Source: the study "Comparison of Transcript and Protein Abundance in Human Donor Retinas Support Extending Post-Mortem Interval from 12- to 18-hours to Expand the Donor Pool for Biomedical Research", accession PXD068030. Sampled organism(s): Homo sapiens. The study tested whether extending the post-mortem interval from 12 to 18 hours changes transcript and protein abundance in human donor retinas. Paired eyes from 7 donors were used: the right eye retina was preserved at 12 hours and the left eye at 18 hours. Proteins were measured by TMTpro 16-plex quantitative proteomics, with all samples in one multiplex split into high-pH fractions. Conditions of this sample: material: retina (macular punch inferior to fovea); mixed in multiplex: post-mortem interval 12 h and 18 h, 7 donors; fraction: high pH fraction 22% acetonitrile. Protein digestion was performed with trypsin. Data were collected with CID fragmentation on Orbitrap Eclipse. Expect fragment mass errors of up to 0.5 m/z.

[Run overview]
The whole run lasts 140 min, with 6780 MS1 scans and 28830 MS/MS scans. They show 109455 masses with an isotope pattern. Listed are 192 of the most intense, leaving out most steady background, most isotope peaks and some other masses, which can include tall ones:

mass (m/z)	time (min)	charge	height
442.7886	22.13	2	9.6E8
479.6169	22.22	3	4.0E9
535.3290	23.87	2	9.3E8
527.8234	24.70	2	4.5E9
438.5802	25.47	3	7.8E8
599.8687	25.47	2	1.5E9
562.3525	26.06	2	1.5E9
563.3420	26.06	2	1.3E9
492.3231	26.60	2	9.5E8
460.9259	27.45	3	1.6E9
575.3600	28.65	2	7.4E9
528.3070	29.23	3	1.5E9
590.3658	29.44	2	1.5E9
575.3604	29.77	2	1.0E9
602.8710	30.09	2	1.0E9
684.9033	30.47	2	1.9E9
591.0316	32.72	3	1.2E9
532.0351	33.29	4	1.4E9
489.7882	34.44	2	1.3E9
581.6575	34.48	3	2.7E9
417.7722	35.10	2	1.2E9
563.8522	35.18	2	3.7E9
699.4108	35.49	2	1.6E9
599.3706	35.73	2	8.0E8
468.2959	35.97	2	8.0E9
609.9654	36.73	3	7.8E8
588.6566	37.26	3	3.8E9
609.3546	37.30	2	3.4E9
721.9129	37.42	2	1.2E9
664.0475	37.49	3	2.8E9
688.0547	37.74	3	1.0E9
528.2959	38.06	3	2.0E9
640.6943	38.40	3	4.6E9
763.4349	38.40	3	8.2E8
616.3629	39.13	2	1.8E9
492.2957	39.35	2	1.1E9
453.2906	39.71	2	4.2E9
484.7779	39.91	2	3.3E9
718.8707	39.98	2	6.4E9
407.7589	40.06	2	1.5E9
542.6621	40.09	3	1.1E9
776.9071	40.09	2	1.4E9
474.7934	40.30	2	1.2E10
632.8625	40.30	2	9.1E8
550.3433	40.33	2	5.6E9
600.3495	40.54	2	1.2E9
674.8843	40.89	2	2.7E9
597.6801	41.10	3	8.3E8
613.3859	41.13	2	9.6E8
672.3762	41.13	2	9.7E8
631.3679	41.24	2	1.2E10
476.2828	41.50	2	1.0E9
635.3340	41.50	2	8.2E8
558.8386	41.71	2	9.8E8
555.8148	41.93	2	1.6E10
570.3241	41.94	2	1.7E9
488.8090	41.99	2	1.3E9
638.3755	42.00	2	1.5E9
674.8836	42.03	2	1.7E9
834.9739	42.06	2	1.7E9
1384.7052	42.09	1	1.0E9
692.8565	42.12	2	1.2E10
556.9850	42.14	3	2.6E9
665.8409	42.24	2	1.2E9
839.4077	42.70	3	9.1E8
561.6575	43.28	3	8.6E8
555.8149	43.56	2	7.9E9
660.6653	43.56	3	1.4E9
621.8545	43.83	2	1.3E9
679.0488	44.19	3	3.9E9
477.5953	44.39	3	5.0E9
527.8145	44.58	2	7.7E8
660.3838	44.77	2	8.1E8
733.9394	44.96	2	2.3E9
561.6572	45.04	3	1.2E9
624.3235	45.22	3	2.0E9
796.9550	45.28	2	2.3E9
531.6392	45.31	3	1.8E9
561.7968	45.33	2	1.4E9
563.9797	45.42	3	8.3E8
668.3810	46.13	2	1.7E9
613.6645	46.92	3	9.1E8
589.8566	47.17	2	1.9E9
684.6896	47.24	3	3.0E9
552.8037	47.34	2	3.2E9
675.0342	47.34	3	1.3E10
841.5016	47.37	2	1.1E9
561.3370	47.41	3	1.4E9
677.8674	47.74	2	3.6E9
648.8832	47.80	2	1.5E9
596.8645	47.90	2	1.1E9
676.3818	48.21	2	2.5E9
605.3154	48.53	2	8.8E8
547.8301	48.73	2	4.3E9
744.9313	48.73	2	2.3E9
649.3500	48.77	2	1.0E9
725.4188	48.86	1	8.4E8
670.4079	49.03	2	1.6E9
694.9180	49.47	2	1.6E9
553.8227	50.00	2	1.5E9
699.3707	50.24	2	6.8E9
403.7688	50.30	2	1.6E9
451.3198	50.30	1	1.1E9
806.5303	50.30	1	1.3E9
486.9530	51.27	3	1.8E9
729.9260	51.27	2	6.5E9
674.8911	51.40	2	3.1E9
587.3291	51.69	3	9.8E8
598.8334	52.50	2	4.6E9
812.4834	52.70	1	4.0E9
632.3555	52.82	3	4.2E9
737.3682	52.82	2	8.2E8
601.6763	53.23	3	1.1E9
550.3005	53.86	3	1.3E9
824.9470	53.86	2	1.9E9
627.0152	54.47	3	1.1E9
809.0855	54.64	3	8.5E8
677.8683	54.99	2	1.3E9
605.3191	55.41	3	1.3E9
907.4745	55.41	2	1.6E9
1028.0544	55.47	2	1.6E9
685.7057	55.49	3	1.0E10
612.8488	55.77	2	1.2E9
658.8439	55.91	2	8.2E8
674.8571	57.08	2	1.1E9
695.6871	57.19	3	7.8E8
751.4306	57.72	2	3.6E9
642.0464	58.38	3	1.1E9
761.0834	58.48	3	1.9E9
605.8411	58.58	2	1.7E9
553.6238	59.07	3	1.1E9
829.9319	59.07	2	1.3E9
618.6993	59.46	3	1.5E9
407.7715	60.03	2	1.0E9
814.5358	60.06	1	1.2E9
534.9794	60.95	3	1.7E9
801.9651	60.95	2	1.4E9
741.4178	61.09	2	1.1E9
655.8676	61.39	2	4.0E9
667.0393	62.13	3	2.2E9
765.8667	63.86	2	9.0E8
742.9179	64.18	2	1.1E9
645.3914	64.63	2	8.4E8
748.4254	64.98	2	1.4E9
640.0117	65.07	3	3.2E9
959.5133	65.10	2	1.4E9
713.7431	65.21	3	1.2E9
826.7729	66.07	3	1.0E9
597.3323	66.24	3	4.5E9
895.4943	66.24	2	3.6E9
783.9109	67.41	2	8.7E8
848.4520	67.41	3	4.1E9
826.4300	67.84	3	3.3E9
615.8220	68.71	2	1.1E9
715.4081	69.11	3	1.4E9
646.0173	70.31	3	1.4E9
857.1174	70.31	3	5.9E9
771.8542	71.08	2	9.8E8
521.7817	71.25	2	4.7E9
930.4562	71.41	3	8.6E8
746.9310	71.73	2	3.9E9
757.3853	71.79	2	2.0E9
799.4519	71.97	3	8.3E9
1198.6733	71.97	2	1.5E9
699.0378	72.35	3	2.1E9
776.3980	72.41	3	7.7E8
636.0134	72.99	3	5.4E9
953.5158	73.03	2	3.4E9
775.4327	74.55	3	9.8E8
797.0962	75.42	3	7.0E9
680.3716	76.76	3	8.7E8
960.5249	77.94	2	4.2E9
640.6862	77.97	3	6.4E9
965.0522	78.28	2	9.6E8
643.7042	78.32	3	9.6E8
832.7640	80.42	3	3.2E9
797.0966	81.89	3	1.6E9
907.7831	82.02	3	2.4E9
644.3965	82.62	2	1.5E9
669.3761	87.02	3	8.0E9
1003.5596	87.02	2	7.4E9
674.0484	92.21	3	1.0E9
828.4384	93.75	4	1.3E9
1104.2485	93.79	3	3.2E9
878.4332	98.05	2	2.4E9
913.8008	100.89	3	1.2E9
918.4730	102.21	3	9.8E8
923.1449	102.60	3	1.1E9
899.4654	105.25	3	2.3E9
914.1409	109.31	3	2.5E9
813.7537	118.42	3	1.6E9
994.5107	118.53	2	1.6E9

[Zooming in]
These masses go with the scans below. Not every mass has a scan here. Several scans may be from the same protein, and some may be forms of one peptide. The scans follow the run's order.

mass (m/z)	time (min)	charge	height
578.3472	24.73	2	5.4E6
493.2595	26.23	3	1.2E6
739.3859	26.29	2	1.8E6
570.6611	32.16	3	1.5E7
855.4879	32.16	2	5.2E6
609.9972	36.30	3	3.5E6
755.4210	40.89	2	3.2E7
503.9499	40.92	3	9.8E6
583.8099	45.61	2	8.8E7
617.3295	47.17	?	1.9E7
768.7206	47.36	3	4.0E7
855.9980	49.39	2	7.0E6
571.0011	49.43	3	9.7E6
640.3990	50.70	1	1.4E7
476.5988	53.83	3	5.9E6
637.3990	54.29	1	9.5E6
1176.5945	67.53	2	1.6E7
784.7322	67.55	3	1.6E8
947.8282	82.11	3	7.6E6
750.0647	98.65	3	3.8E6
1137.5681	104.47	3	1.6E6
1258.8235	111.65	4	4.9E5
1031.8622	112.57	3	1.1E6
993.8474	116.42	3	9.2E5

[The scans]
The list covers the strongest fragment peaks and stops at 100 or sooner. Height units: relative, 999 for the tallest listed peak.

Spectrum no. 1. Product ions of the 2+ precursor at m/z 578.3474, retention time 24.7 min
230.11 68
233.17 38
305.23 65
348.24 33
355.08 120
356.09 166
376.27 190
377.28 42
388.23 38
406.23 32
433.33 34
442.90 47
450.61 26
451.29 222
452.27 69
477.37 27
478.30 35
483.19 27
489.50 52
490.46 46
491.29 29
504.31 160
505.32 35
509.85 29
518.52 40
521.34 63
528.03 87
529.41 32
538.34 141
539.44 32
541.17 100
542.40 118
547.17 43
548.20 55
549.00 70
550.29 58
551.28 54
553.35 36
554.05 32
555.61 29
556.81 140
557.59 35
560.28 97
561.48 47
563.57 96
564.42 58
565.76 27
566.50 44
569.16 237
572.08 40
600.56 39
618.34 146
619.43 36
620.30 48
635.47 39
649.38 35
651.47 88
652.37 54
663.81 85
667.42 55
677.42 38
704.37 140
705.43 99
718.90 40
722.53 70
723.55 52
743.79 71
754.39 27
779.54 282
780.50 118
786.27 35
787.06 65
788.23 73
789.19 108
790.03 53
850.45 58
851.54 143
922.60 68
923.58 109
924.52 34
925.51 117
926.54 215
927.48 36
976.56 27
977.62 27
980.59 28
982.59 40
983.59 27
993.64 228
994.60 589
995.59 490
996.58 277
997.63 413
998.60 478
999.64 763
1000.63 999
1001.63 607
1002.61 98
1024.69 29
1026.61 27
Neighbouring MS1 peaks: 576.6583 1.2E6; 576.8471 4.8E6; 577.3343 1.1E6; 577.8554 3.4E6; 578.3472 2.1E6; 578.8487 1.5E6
Proposed sequence: no confident match

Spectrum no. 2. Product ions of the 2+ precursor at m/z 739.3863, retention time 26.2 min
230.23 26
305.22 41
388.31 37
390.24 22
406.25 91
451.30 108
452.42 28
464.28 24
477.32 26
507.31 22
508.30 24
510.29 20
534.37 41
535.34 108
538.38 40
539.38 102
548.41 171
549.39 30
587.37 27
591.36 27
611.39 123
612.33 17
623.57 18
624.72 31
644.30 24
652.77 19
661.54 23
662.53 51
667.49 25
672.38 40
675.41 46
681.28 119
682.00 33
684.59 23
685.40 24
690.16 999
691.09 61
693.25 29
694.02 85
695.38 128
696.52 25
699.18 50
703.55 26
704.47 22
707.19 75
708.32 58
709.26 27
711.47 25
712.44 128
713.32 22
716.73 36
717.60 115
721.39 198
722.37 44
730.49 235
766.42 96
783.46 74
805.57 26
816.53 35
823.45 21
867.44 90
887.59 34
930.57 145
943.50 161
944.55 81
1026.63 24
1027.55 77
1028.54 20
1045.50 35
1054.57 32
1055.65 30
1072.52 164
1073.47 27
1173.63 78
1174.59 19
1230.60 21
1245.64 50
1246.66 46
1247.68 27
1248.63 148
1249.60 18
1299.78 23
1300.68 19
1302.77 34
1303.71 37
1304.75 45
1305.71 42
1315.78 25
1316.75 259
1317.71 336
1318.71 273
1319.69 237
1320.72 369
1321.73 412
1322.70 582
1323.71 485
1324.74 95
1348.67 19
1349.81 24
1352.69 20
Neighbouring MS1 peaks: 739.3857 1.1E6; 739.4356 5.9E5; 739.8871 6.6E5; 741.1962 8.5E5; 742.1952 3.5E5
Proposed sequence: [+304.2071]-TEC[+57.0215]ATC[+57.0215]K[+304.2071]
Estimated confidence: 90%
Protein: PHD finger protein 14 (PHF14, O94880)
Fragment matches: 406.25: b1 | 451.30: y1 | 452.42: y1 iso1 | 507.31: a2 | 535.34: b2 | 611.39: y2 | 612.33: y2 iso1 | 695.38: b3 | 696.52: b3 iso1 | 712.44: y3 | 713.32: y3 iso1 | 730.49: precursor-H2O++ | 766.42: b4 | 783.46: y4 | 867.44: b5 | 943.50: y5 | 944.55: y5 iso1 | 1027.55: b6 | 1028.54: b6 iso1 | 1054.57: y6-H2O | 1072.52: y6 | 1073.47: y6 iso1

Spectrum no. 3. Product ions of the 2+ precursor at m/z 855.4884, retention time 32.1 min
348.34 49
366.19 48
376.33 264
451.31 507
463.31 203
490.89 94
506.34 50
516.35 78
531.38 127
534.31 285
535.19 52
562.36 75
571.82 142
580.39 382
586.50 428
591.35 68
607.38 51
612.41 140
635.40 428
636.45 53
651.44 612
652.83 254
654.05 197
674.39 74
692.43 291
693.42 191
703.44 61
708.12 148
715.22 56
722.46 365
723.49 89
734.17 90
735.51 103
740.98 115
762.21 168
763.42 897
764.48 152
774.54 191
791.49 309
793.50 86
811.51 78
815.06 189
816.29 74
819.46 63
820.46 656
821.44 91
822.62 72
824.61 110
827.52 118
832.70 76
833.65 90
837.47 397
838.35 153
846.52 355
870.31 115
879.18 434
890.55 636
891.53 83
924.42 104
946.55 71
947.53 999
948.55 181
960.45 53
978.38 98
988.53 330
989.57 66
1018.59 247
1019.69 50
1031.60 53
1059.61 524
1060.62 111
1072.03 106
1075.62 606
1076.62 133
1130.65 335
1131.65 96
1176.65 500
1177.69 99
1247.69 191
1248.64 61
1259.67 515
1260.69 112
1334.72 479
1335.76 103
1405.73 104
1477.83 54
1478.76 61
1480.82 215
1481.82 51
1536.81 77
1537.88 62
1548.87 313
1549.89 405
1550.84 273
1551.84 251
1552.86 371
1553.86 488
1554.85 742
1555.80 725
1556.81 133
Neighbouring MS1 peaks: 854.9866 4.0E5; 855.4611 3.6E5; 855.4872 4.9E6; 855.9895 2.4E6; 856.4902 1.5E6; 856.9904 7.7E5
Proposed sequence: [+304.2071]-ASATGAGPAAAEK[+304.2071]
Estimated confidence: 99%
Protein: Potassium/sodium hyperpolarization-activated cyclic nucleotide-gated channel 1 (HCN1, O60741)
Fragment matches: 348.34: a1 | 376.33: b1 | 451.31: y1 | 463.31: b2 | 506.34: a3 | 516.35: b3-H2O | 534.31: b3 | 535.19: b3 iso1 | 562.36: y2-H2O | 580.39: y2 | 607.38: a4 | 635.40: b4 | 636.45: b4 iso1 | 651.44: y3 | 674.39: b5-H2O | 692.43: b5 | 722.46: y4 | 723.49: y4 iso1 | 763.42: b6 | 764.48: b6 iso1 | 793.50: y5 | 820.46: b7 | 821.44: b7 iso1 | 846.52: precursor-H2O++ | 890.55: y6 | 891.53: y6 iso1 | 947.53: y7 | 948.55: y7 iso1 | 988.53: b9 | 989.57: b9 iso1 | 1018.59: y8 | 1019.69: y8 iso1 | 1031.60: a10 | 1059.61: b10 | 1060.62: b10 iso1 | 1075.62: y9 | 1076.62: y9 iso1 | 1130.65: b11 | 1131.65: b11 iso1 | 1176.65: y10 | 1177.69: y10 iso1 | 1247.69: y11 | 1248.64: y11 iso1 | 1259.67: b12 | 1260.69: b12 iso1 | 1334.72: y12 | 1335.76: y12 iso1

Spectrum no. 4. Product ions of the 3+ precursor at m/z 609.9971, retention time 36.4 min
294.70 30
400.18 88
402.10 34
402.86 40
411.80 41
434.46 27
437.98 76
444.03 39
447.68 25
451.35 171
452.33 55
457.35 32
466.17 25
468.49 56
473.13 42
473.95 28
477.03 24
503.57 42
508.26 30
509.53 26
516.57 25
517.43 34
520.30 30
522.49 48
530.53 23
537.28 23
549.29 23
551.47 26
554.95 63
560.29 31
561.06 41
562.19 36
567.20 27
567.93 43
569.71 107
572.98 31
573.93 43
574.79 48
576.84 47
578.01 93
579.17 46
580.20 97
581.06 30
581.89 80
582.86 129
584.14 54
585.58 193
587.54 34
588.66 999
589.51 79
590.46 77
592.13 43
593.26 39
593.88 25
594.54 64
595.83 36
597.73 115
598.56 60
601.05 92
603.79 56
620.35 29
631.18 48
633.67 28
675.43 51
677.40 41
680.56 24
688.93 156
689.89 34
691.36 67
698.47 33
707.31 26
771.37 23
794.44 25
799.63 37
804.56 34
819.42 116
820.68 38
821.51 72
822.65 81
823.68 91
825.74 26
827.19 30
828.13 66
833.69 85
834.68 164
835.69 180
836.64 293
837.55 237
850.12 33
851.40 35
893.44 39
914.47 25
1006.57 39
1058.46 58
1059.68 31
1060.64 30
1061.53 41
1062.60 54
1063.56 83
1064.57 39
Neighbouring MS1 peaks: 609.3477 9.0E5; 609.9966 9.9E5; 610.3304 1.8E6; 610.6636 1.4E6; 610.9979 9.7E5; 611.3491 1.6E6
Proposed sequence: [+304.2071]-ASDESVLSM[+15.9949]HK[+304.2071]
Estimated confidence: 98%
Protein: Bifunctional epoxide hydrolase 2 (EPHX2, P34913)
Fragment matches: 451.35: y1 | 452.33: y1 iso1 | 588.66: y2 | 589.51: y2 iso1 | 794.44: b5 | 822.65: y4 | 1006.57: b7

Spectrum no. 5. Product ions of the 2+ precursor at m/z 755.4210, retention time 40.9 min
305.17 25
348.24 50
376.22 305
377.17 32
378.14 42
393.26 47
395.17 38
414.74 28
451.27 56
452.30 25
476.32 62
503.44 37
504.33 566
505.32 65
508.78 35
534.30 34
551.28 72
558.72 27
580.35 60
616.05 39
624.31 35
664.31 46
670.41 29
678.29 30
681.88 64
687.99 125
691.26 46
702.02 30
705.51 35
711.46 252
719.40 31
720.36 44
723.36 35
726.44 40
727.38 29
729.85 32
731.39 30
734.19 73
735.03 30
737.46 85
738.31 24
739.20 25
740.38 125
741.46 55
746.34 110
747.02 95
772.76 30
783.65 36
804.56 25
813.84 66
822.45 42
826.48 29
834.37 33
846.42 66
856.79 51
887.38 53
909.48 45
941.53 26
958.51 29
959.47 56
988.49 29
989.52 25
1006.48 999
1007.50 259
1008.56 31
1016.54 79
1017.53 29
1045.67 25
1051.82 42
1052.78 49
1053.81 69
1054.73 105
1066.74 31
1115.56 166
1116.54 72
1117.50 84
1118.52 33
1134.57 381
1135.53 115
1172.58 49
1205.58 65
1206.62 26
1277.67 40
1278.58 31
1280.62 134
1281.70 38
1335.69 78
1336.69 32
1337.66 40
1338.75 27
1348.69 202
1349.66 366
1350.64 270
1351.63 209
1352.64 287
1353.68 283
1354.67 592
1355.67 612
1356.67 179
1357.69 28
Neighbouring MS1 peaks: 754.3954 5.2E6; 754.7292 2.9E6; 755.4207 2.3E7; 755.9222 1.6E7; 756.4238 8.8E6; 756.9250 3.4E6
Proposed sequence: [+304.2071]-AQPSASLGVGYR
Estimated confidence: 99%
Protein: RNA-binding protein 14 (RBM14, Q96PK6)
Fragment matches: 348.24: a1 | 376.22: b1 | 378.14: y3-NH3 | 395.17: y3 | 504.33: b2 | 505.32: b2 iso1 | 551.28: y5 | 664.31: y6 | 670.41: b4-H2O | 731.39: a5 | 746.34: precursor-H2O++ | 822.45: y8 | 846.42: b6 | 909.48: y9 | 941.53: b7-H2O | 959.47: b7 | 1006.48: y10 | 1007.50: y10 iso1 | 1016.54: b8 | 1017.53: b8 iso1 | 1115.56: b9 | 1117.50: y11-NH3 | 1118.52: y11-NH3 iso1 | 1134.57: y11 | 1135.53: y11 iso1 | 1172.58: b10 | 1335.69: b11 | 1336.69: b11 iso1

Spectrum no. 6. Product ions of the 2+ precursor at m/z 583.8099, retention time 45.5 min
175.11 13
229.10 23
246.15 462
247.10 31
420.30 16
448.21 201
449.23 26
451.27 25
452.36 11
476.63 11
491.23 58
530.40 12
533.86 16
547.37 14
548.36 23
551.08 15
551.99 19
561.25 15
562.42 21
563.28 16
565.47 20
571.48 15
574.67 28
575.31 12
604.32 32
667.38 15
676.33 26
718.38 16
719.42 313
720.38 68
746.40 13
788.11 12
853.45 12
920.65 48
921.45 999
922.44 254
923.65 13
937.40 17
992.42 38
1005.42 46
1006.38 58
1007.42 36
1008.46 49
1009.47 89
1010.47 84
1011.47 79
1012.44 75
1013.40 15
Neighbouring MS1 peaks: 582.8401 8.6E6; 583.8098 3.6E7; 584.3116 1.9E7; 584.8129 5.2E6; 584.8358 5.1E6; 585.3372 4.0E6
Proposed sequence: [+304.2071]-WLDSDAR
Estimated confidence: 98%
Protein: Bifunctional epoxide hydrolase 2 (EPHX2, P34913)
Fragment matches: 175.11: y1 | 229.10: y2-NH3 | 246.15: y2 | 448.21: y4 | 449.23: y4 iso1 | 491.23: b1 | 604.32: b2 | 676.33: y6 | 719.42: b3 | 720.38: b3 iso1 | 921.45: b5 | 922.44: b5 iso1 | 992.42: b6

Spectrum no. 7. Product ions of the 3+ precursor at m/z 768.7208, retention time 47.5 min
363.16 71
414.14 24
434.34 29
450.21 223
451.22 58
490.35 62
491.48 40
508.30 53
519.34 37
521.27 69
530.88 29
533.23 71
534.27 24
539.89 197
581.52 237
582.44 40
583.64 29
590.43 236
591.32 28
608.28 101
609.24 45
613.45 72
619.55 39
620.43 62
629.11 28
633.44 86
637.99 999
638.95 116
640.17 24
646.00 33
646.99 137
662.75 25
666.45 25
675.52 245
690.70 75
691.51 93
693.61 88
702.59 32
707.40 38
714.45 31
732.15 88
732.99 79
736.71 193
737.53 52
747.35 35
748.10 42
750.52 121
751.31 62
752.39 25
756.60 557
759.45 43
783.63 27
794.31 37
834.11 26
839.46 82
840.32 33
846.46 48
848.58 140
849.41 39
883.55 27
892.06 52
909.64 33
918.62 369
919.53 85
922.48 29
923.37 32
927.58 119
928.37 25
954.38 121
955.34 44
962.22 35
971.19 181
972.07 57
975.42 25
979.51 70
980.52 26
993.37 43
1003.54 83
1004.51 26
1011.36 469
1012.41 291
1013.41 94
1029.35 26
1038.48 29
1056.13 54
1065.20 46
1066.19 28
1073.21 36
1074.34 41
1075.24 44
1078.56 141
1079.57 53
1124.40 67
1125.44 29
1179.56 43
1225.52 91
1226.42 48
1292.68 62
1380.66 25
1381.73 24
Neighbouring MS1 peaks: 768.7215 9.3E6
Proposed sequence: not identified

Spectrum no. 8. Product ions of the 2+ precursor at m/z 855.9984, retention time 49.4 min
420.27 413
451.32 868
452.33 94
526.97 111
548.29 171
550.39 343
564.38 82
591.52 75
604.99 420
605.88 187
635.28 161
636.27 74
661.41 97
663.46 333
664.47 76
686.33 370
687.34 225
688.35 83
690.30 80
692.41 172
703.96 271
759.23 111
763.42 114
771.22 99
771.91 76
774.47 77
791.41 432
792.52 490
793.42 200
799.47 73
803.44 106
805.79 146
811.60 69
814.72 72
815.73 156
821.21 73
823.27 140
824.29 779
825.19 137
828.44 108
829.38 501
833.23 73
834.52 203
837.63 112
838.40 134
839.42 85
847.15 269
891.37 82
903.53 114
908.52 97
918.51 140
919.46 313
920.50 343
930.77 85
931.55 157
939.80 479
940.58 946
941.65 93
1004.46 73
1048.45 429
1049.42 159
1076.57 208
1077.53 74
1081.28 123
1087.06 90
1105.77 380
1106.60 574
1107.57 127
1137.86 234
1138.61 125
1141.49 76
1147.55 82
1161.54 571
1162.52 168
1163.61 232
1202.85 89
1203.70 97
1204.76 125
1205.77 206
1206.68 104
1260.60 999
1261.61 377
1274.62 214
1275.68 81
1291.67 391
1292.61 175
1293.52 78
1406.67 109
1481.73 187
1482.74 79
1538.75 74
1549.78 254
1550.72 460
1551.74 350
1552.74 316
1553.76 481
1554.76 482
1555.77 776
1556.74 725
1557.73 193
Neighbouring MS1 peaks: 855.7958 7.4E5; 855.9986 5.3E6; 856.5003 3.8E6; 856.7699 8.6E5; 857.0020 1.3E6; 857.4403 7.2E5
Proposed sequence: [+304.2071]-DQSGVQELVK[+304.2071]
Estimated confidence: 99%
Protein: Armadillo repeat-containing protein 6 (ARMC6, Q6NXE6)
Fragment matches: 420.27: b1 | 451.32: y1 | 452.33: y1 iso1 | 548.29: b2 | 550.39: y2 | 635.28: b3 | 636.27: b3 iso1 | 663.46: y3 | 692.41: b4 | 763.42: a5 | 791.41: b5 | 792.52: y4 | 793.42: y4 iso1 | 847.15: precursor-H2O++ | 903.53: y5-NH3 | 919.46: b6 | 920.50: y5 | 1048.45: b7 | 1049.42: b7 iso1 | 1076.57: y7 | 1077.53: y7 iso1 | 1161.54: b8 | 1162.52: b8 iso1 | 1163.61: y8 | 1260.60: b9 | 1261.61: b9 iso1 | 1291.67: y9 | 1292.61: y9 iso1

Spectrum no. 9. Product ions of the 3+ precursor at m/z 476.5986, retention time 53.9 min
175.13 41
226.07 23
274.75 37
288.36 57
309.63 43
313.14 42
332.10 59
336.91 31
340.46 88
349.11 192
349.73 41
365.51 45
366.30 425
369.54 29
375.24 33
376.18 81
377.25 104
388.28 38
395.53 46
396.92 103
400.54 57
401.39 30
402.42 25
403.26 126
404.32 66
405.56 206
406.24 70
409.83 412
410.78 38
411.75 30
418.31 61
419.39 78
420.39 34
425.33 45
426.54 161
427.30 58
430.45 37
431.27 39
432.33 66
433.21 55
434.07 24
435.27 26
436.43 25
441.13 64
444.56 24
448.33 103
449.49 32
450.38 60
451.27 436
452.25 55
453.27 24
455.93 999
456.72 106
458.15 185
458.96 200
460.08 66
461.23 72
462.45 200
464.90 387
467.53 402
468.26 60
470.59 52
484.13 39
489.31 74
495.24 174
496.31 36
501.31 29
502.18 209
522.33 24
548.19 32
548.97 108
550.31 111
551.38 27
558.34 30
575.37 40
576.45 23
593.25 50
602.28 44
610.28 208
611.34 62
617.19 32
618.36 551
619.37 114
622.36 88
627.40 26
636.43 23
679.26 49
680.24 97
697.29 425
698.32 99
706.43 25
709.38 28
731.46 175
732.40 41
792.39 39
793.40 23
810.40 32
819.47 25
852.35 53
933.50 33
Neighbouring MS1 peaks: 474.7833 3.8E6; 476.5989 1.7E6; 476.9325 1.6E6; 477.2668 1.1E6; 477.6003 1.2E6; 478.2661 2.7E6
Proposed sequence: [+304.2071]-LAELSDYR[+0.9840]R
Estimated confidence: 90%
Protein: RNA-binding protein 14 (RBM14, Q96PK6)
Fragment matches: 175.13: y1 | 332.10: y2 | 349.11: y5++ | 366.30: b4++ | 396.92: y6-H2O++ | 405.56: y6++ | 409.83: b5++ | 418.31: b1 | 458.15: b6-H2O++ | 467.53: b6++ | 489.31: b2 | 495.24: y3 | 496.31: y3 iso1 | 548.97: b7++ | 610.28: y4 | 611.34: y4 iso1 | 618.36: b3 | 619.37: b3 iso1 | 680.24: y5-NH3 | 697.29: y5 | 698.32: y5 iso1 | 731.46: b4 | 732.40: b4 iso1 | 810.40: y6 | 933.50: b6

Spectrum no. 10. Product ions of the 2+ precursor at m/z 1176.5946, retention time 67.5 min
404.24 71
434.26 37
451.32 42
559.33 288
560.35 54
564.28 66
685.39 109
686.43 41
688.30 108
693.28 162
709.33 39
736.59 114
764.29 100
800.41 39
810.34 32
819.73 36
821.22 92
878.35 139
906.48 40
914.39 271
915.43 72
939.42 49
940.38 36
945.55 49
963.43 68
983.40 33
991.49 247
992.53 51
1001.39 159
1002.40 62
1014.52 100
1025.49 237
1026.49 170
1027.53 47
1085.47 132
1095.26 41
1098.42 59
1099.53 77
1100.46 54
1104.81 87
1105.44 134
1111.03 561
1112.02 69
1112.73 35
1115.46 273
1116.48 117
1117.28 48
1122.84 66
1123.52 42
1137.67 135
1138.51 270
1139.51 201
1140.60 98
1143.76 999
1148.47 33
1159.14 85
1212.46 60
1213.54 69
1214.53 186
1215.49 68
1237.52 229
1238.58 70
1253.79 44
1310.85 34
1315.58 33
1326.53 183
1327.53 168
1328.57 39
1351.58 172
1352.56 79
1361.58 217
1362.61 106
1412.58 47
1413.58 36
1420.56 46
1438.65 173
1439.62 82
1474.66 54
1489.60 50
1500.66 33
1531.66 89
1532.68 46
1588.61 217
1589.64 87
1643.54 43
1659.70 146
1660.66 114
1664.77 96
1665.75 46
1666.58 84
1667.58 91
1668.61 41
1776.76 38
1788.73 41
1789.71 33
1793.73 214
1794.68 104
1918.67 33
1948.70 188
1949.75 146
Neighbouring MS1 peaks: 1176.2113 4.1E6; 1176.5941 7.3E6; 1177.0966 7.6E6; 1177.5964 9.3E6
Proposed sequence: [+304.2071]-VC[+57.0215]EAGGLFVNSPEEPSLSR
Estimated confidence: 99%
Protein: Bifunctional epoxide hydrolase 2 (EPHX2, P34913)
Fragment matches: 404.24: b1 | 559.33: y5 | 560.35: y5 iso1 | 564.28: b2 | 688.30: y6 | 693.28: b3 | 764.29: b4 | 821.22: b5 | 878.35: b6 | 914.39: y8 | 915.43: y8 iso1 | 963.43: a7 | 983.40: y9-H2O | 991.49: b7 | 992.53: b7 iso1 | 1001.39: y9 | 1002.40: y9 iso1 | 1098.42: y10-NH3 | 1115.46: y10 | 1116.48: y10 iso1 | 1138.51: b8 | 1139.51: b8 iso1 | 1214.53: y11 | 1215.49: y11 iso1 | 1237.52: b9 | 1238.58: b9 iso1 | 1351.58: b10 | 1352.56: b10 iso1 | 1361.58: y12 | 1362.61: y12 iso1 | 1420.56: b11-H2O | 1438.65: b11 | 1439.62: b11 iso1 | 1474.66: y13 | 1531.66: y14 | 1532.68: y14 iso1 | 1588.61: y15 | 1589.64: y15 iso1 | 1659.70: y16 | 1660.66: y16 iso1 | 1664.77: b13 | 1665.75: b13 iso1 | 1776.76: b14-NH3 | 1788.73: y17 | 1789.71: y17 iso1 | 1793.73: b14 | 1794.68: b14 iso1 | 1948.70: y18 | 1949.75: y18 iso1

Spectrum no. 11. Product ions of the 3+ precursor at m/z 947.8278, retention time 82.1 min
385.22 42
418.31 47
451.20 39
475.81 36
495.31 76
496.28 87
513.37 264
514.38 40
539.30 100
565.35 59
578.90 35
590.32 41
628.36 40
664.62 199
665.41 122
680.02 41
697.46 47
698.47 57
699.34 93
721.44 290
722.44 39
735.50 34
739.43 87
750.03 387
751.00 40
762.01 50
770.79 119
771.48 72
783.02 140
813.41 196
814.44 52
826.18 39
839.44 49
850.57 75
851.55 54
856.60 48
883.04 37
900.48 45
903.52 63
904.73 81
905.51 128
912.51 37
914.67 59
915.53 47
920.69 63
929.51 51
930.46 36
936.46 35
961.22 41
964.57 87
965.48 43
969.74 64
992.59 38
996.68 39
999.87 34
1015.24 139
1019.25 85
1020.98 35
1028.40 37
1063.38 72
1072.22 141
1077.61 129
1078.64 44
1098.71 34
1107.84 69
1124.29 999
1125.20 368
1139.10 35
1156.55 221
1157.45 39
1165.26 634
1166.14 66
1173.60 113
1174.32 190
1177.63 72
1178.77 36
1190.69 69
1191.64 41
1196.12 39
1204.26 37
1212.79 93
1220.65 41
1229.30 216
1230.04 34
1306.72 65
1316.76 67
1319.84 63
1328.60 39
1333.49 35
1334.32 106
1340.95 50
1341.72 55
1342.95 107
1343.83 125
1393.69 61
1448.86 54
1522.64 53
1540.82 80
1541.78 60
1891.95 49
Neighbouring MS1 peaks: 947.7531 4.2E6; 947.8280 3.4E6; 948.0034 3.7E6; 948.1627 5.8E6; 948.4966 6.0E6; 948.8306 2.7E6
Proposed sequence: [+304.2071]-IFVGENILEESENLHNADQPLR
Estimated confidence: 99%
Protein: Eukaryotic translation initiation factor 3 subunit C-like protein (EIF3CL, B5ME19) (or a close relative)
Fragment matches: 385.22: y3 | 418.31: b1 | 475.81: y8++ | 495.31: y4-H2O | 496.28: y4-NH3 | 513.37: y4 | 514.38: y4 iso1 | 539.30: b7++ | 565.35: b2 | 628.36: y5 | 664.62: y17+++ or b3 | 697.46: y12++ | 699.34: y6 | 721.44: b4 | 722.44: b4 iso1 | 762.01: y13++ | 813.41: y7 | 814.44: y7 iso1 | 850.57: b5 | 883.04: y15++ | 964.57: b6 | 965.48: b6 iso1 | 996.68: y17++ | 1015.24: b15++ | 1072.22: b16++ | 1077.61: b7 | 1078.64: b7 iso1 | 1139.10: y20++ | 1156.55: b18-NH3++ or b18-H2O++ | 1165.26: b18++ | 1173.60: b8-NH3 | 1177.63: y10 | 1178.77: y10 iso1 | 1190.69: b8 | 1191.64: b8 iso1 | 1212.79: y21++ | 1229.30: b19++ | 1306.72: y11 | 1319.84: b9 | 1334.32: b21++ | 1393.69: y12 | 1448.86: b10 | 1522.64: y13 | 1891.95: b14

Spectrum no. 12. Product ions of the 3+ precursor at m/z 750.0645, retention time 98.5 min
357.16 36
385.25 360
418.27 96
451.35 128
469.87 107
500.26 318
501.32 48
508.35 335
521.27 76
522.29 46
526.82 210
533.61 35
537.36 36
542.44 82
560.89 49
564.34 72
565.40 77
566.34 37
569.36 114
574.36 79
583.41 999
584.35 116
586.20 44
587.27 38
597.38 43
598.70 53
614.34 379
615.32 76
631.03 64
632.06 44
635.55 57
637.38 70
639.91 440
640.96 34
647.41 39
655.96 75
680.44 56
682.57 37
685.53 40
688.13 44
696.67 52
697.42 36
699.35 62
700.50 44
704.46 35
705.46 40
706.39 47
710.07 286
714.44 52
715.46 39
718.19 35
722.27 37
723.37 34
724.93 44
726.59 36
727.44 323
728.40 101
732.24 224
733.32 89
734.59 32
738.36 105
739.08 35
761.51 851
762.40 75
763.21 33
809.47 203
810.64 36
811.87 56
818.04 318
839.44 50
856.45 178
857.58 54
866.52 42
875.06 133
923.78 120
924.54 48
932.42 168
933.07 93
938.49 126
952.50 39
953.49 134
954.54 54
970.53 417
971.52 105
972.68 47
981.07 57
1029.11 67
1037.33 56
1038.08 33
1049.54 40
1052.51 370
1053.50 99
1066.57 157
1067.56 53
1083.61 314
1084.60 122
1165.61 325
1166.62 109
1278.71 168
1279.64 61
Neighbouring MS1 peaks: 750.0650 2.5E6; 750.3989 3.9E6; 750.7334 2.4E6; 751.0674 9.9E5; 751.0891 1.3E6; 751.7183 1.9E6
Proposed sequence: [+304.2071]-IFDEENILNELNDPLR
Estimated confidence: 99%
Protein: Potassium/sodium hyperpolarization-activated cyclic nucleotide-gated channel 1 (HCN1, O60741)
Fragment matches: 385.25: y3 | 418.27: b1 | 469.87: b5++ | 500.26: y4 | 501.32: y4 iso1 | 526.82: b6++ | 537.36: a2 | 542.44: y9++ | 565.40: b2 | 566.34: b2 iso1 | 583.41: b7++ | 614.34: y5 | 615.32: y5 iso1 | 639.91: b8++ | 655.96: y11++ | 680.44: b3 | 727.44: y6 | 728.40: y6 iso1 | 761.51: b10++ | 809.47: b4 | 810.64: b4 iso1 | 818.04: b11++ | 839.44: y7-NH3 | 856.45: y7 | 857.58: y7 iso1 | 875.06: b12++ | 932.42: b13++ | 938.49: b5 | 953.49: y8-NH3 | 954.54: y8-NH3 iso1 | 970.53: y8 | 971.52: y8 iso1 | 1052.51: b6 | 1053.50: b6 iso1 | 1066.57: y9-NH3 | 1067.56: y9-NH3 iso1 | 1083.61: y9 | 1084.60: y9 iso1 | 1165.61: b7 | 1166.62: b7 iso1 | 1278.71: b8 | 1279.64: b8 iso1

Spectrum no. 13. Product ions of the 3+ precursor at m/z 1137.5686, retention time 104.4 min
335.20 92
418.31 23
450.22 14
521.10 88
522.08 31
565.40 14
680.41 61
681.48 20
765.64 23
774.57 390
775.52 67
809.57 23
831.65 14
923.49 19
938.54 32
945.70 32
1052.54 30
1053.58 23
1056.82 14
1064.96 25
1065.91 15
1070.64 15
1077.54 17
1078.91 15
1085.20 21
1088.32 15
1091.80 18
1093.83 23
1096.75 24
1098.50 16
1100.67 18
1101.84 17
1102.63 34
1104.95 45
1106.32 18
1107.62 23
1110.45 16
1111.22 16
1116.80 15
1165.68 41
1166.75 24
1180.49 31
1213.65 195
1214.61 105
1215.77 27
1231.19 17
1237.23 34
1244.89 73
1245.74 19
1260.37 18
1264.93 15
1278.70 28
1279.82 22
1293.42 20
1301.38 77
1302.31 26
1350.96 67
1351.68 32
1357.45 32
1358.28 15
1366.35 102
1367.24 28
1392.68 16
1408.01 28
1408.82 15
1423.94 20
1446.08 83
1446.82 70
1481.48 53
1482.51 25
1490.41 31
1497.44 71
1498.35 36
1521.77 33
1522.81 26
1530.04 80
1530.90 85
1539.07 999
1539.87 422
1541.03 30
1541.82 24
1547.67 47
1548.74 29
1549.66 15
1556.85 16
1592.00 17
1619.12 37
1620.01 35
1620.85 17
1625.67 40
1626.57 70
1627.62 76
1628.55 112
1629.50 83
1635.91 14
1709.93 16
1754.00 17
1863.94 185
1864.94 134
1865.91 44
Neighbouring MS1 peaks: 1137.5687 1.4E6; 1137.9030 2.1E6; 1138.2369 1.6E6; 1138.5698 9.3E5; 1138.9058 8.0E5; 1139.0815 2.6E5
Relative to scan 12, the neutral mass is about 1162.51 Da heavier. Shared peaks include scan 12's b1, b3, b4, b5, b7 and b8. Shifted by that mass, divided by the ion's charge: scan 12's y3 to 1547.67 (y12 here), y11++ to 1237.23 (y20++ here).
Proposed sequence: [+304.2071]-IFDEENILNELNDPLREEIVNFN[+0.9840]C[+57.0215]R
Estimated confidence: 95%
Protein: Potassium/sodium hyperpolarization-activated cyclic nucleotide-gated channel 1 (HCN1, O60741)
Fragment matches: 335.20: y2 | 418.31: b1 | 680.41: b3 | 681.48: b3 iso1 | 774.57: y12++ | 809.57: b4 | 938.54: b5 | 945.70: y15++ | 1165.68: b7 | 1166.75: b7 iso1 | 1237.23: y20++ | 1244.89: b18++ | 1278.70: b8 | 1279.82: b8 iso1 | 1301.38: b19++ | 1350.96: b20++ | 1366.35: y22++ | 1408.01: b21++ | 1481.48: b22++ | 1497.44: y24++ | 1521.77: b10 | 1522.81: b10 iso1 | 1530.04: b23-H2O++ | 1539.07: b23++ | 1547.67: y12 | 1548.74: y12 iso1 | 1863.94: b13 | 1864.94: b13 iso1

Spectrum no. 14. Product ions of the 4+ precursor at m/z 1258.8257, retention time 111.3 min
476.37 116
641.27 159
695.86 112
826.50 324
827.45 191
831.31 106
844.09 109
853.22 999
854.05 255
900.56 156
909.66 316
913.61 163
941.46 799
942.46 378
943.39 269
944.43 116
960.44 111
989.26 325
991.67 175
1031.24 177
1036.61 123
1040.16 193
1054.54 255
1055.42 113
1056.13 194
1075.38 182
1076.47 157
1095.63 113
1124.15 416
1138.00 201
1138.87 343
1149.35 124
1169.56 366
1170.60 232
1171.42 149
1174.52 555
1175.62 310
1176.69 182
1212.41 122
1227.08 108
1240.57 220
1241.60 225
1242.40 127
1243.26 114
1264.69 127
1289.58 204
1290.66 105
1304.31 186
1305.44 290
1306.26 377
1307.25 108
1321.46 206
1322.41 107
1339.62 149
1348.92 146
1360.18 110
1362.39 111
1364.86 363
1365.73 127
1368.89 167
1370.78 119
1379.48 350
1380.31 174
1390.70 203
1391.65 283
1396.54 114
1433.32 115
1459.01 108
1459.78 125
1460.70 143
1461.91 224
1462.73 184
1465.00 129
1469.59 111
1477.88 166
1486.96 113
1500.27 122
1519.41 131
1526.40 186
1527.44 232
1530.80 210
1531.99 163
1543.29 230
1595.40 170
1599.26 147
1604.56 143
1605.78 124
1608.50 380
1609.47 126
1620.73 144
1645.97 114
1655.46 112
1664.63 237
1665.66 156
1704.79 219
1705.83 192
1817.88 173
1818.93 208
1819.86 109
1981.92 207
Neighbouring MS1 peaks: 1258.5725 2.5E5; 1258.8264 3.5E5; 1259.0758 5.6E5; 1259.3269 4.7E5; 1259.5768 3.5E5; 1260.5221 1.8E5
Proposed sequence: [+304.2071]-GNPEEEDVDTSQVLYEWEQGFSQSFTQEQVADIDGQYAMTR selected as M+1
Estimated confidence: 90%
Fragment matches: 476.37: b2 | 641.27: y5 | 826.50: y7 | 827.45: y7 iso1 | 853.22: b13++ | 909.66: b14++ | 913.61: y16++ | 941.46: y8 | 942.46: y8 iso1 | 960.44: b6 | 1054.54: y9 | 1055.42: y9 iso1 | 1138.00: y20++ | 1169.56: y10 | 1170.60: y10 iso1 | 1174.52: b8 | 1175.62: b8 iso1 | 1240.57: y11 | 1289.58: b9 | 1290.66: b9 iso1 | 1304.31: y23++ | 1339.62: y12 | 1368.89: y24++ | 1379.48: b21++ | 1390.70: b10 | 1460.70: b11-NH3 | 1461.91: y25++ | 1477.88: b23-H2O++ or b11 | 1486.96: b23++ | 1526.40: y26++ | 1664.63: y28++ | 1704.79: b13 | 1705.83: b13 iso1 | 1817.88: b14 | 1818.93: b14 iso1

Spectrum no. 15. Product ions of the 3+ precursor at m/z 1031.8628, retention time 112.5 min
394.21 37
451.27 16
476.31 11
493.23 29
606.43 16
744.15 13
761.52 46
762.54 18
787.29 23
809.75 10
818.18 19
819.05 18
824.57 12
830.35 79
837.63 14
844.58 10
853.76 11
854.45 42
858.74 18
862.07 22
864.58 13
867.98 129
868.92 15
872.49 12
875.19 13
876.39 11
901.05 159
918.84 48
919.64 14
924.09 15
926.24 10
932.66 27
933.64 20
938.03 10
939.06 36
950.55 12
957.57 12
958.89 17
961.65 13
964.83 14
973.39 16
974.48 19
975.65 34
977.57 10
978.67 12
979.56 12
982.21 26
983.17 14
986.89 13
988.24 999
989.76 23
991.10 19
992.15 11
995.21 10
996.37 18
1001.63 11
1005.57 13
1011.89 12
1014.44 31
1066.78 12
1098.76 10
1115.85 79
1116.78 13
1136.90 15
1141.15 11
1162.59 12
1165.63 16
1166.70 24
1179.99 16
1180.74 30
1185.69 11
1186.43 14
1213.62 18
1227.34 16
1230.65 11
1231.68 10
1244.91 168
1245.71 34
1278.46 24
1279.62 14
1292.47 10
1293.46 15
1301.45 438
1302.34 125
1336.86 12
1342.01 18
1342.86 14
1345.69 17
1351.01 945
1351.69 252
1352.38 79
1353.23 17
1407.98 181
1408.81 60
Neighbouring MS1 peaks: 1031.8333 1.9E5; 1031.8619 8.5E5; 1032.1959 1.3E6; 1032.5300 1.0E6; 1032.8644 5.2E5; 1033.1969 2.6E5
Compared with scan 13, the neutral mass is about 317.12 Da lighter. The peaks in common include that scan's b18++, b19++, b20++ and b21++. Shifted by that mass, divided by the ion's charge: scan 13's y15++ to 787.29 (y13++ here).
Proposed sequence: [+304.2071]-IFDEENILNELNDPLREEIVNFN
Estimated confidence: 99%
Protein: Potassium/sodium hyperpolarization-activated cyclic nucleotide-gated channel 1 (HCN1, O60741)
Fragment matches: 394.21: y3 | 493.23: y4 | 787.29: y13++ | 932.66: b13++ | 1115.85: b16++ | 1244.91: b18++ | 1301.45: b19++ | 1351.01: b20++ | 1407.98: b21++

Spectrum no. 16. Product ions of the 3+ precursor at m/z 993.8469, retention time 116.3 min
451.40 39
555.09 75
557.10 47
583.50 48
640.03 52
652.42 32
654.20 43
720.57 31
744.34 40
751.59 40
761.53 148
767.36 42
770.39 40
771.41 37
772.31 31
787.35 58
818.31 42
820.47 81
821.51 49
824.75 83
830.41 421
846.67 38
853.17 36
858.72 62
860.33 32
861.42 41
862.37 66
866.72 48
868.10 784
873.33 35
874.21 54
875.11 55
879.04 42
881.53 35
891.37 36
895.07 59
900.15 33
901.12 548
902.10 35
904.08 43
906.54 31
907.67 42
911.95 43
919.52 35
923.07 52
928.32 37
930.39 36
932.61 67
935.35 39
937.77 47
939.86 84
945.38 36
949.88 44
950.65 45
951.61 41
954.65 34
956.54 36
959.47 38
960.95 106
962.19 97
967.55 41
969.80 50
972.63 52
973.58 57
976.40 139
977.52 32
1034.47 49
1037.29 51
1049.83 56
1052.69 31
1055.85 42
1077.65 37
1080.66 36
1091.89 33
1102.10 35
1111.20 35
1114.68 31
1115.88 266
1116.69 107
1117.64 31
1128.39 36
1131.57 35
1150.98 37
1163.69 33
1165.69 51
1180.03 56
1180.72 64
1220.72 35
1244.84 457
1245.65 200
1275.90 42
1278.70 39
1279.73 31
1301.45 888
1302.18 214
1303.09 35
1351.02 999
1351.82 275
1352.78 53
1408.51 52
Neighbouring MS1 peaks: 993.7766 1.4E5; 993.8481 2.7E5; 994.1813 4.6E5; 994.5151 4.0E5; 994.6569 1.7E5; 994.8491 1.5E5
Against scan 15, this peptide measures about 114.05 Da lighter. Shared peaks include scan 15's b16++, b18++, b19++ and b20++.
Proposed sequence: [+304.2071]-IFDEENILNELNDPLREEIVNF
Estimated confidence: 99%
Protein: Potassium/sodium hyperpolarization-activated cyclic nucleotide-gated channel 1 (HCN1, O60741)
Fragment matches: 652.42: a3 | 761.53: b10++ | 906.54: y7 | 1115.88: b16++ | 1165.69: b7 | 1244.84: b18++ | 1278.70: b8 | 1279.73: b8 iso1 | 1301.45: b19++ | 1351.02: b20++

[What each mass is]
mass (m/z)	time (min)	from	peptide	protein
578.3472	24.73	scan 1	unknown	-
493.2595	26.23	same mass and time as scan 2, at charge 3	[+304.2071]-TEC[+57.0215]ATC[+57.0215]K[+304.2071]	PHF14
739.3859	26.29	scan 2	[+304.2071]-TEC[+57.0215]ATC[+57.0215]K[+304.2071]	PHF14
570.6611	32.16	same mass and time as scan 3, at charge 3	[+304.2071]-ASATGAGPAAAEK[+304.2071]	HCN1
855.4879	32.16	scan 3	[+304.2071]-ASATGAGPAAAEK[+304.2071]	HCN1
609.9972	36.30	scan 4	[+304.2071]-ASDESVLSM[+15.9949]HK[+304.2071]	EPHX2
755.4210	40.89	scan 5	[+304.2071]-AQPSASLGVGYR	RBM14
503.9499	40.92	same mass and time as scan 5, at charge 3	[+304.2071]-AQPSASLGVGYR	RBM14
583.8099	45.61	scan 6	[+304.2071]-WLDSDAR	EPHX2
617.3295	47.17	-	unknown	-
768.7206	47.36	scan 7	unknown	-
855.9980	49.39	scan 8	[+304.2071]-DQSGVQELVK[+304.2071]	ARMC6
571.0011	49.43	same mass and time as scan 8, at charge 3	[+304.2071]-DQSGVQELVK[+304.2071]	ARMC6
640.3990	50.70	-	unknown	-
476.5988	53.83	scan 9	[+304.2071]-LAELSDYR[+0.9840]R	RBM14
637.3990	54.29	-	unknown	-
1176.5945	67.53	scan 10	[+304.2071]-VC[+57.0215]EAGGLFVNSPEEPSLSR	EPHX2
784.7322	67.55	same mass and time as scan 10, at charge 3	[+304.2071]-VC[+57.0215]EAGGLFVNSPEEPSLSR	EPHX2
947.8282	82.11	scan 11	[+304.2071]-IFVGENILEESENLHNADQPLR	EIF3CL (or a close relative)
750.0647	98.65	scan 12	[+304.2071]-IFDEENILNELNDPLR	HCN1
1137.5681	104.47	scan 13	[+304.2071]-IFDEENILNELNDPLREEIVNFN[+0.9840]C[+57.0215]R	HCN1
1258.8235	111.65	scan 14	[+304.2071]-GNPEEEDVDTSQVLYEWEQGFSQSFTQEQVADIDGQYAMTR selected as M+1	-
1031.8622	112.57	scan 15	[+304.2071]-IFDEENILNELNDPLREEIVNFN	HCN1
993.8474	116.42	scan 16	[+304.2071]-IFDEENILNELNDPLREEIVNF	HCN1

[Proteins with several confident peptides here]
- Scans 3, 12, 13, 15 and 16: 5 peptides of Potassium/sodium hyperpolarization-activated cyclic nucleotide-gated channel 1 (HCN1, O60741). These scans cover residues 25-37 and 443-467 of its 890 residues.
- Scans 4, 6 and 10: 3 peptides of Bifunctional epoxide hydrolase 2 (EPHX2, P34913). These scans cover residues 411-440 and 541-547 of its 555 residues.
- Scans 5 and 9: 2 peptides of RNA-binding protein 14 (RBM14, Q96PK6). These scans cover residues 251-262 and 608-616 of its 669 residues.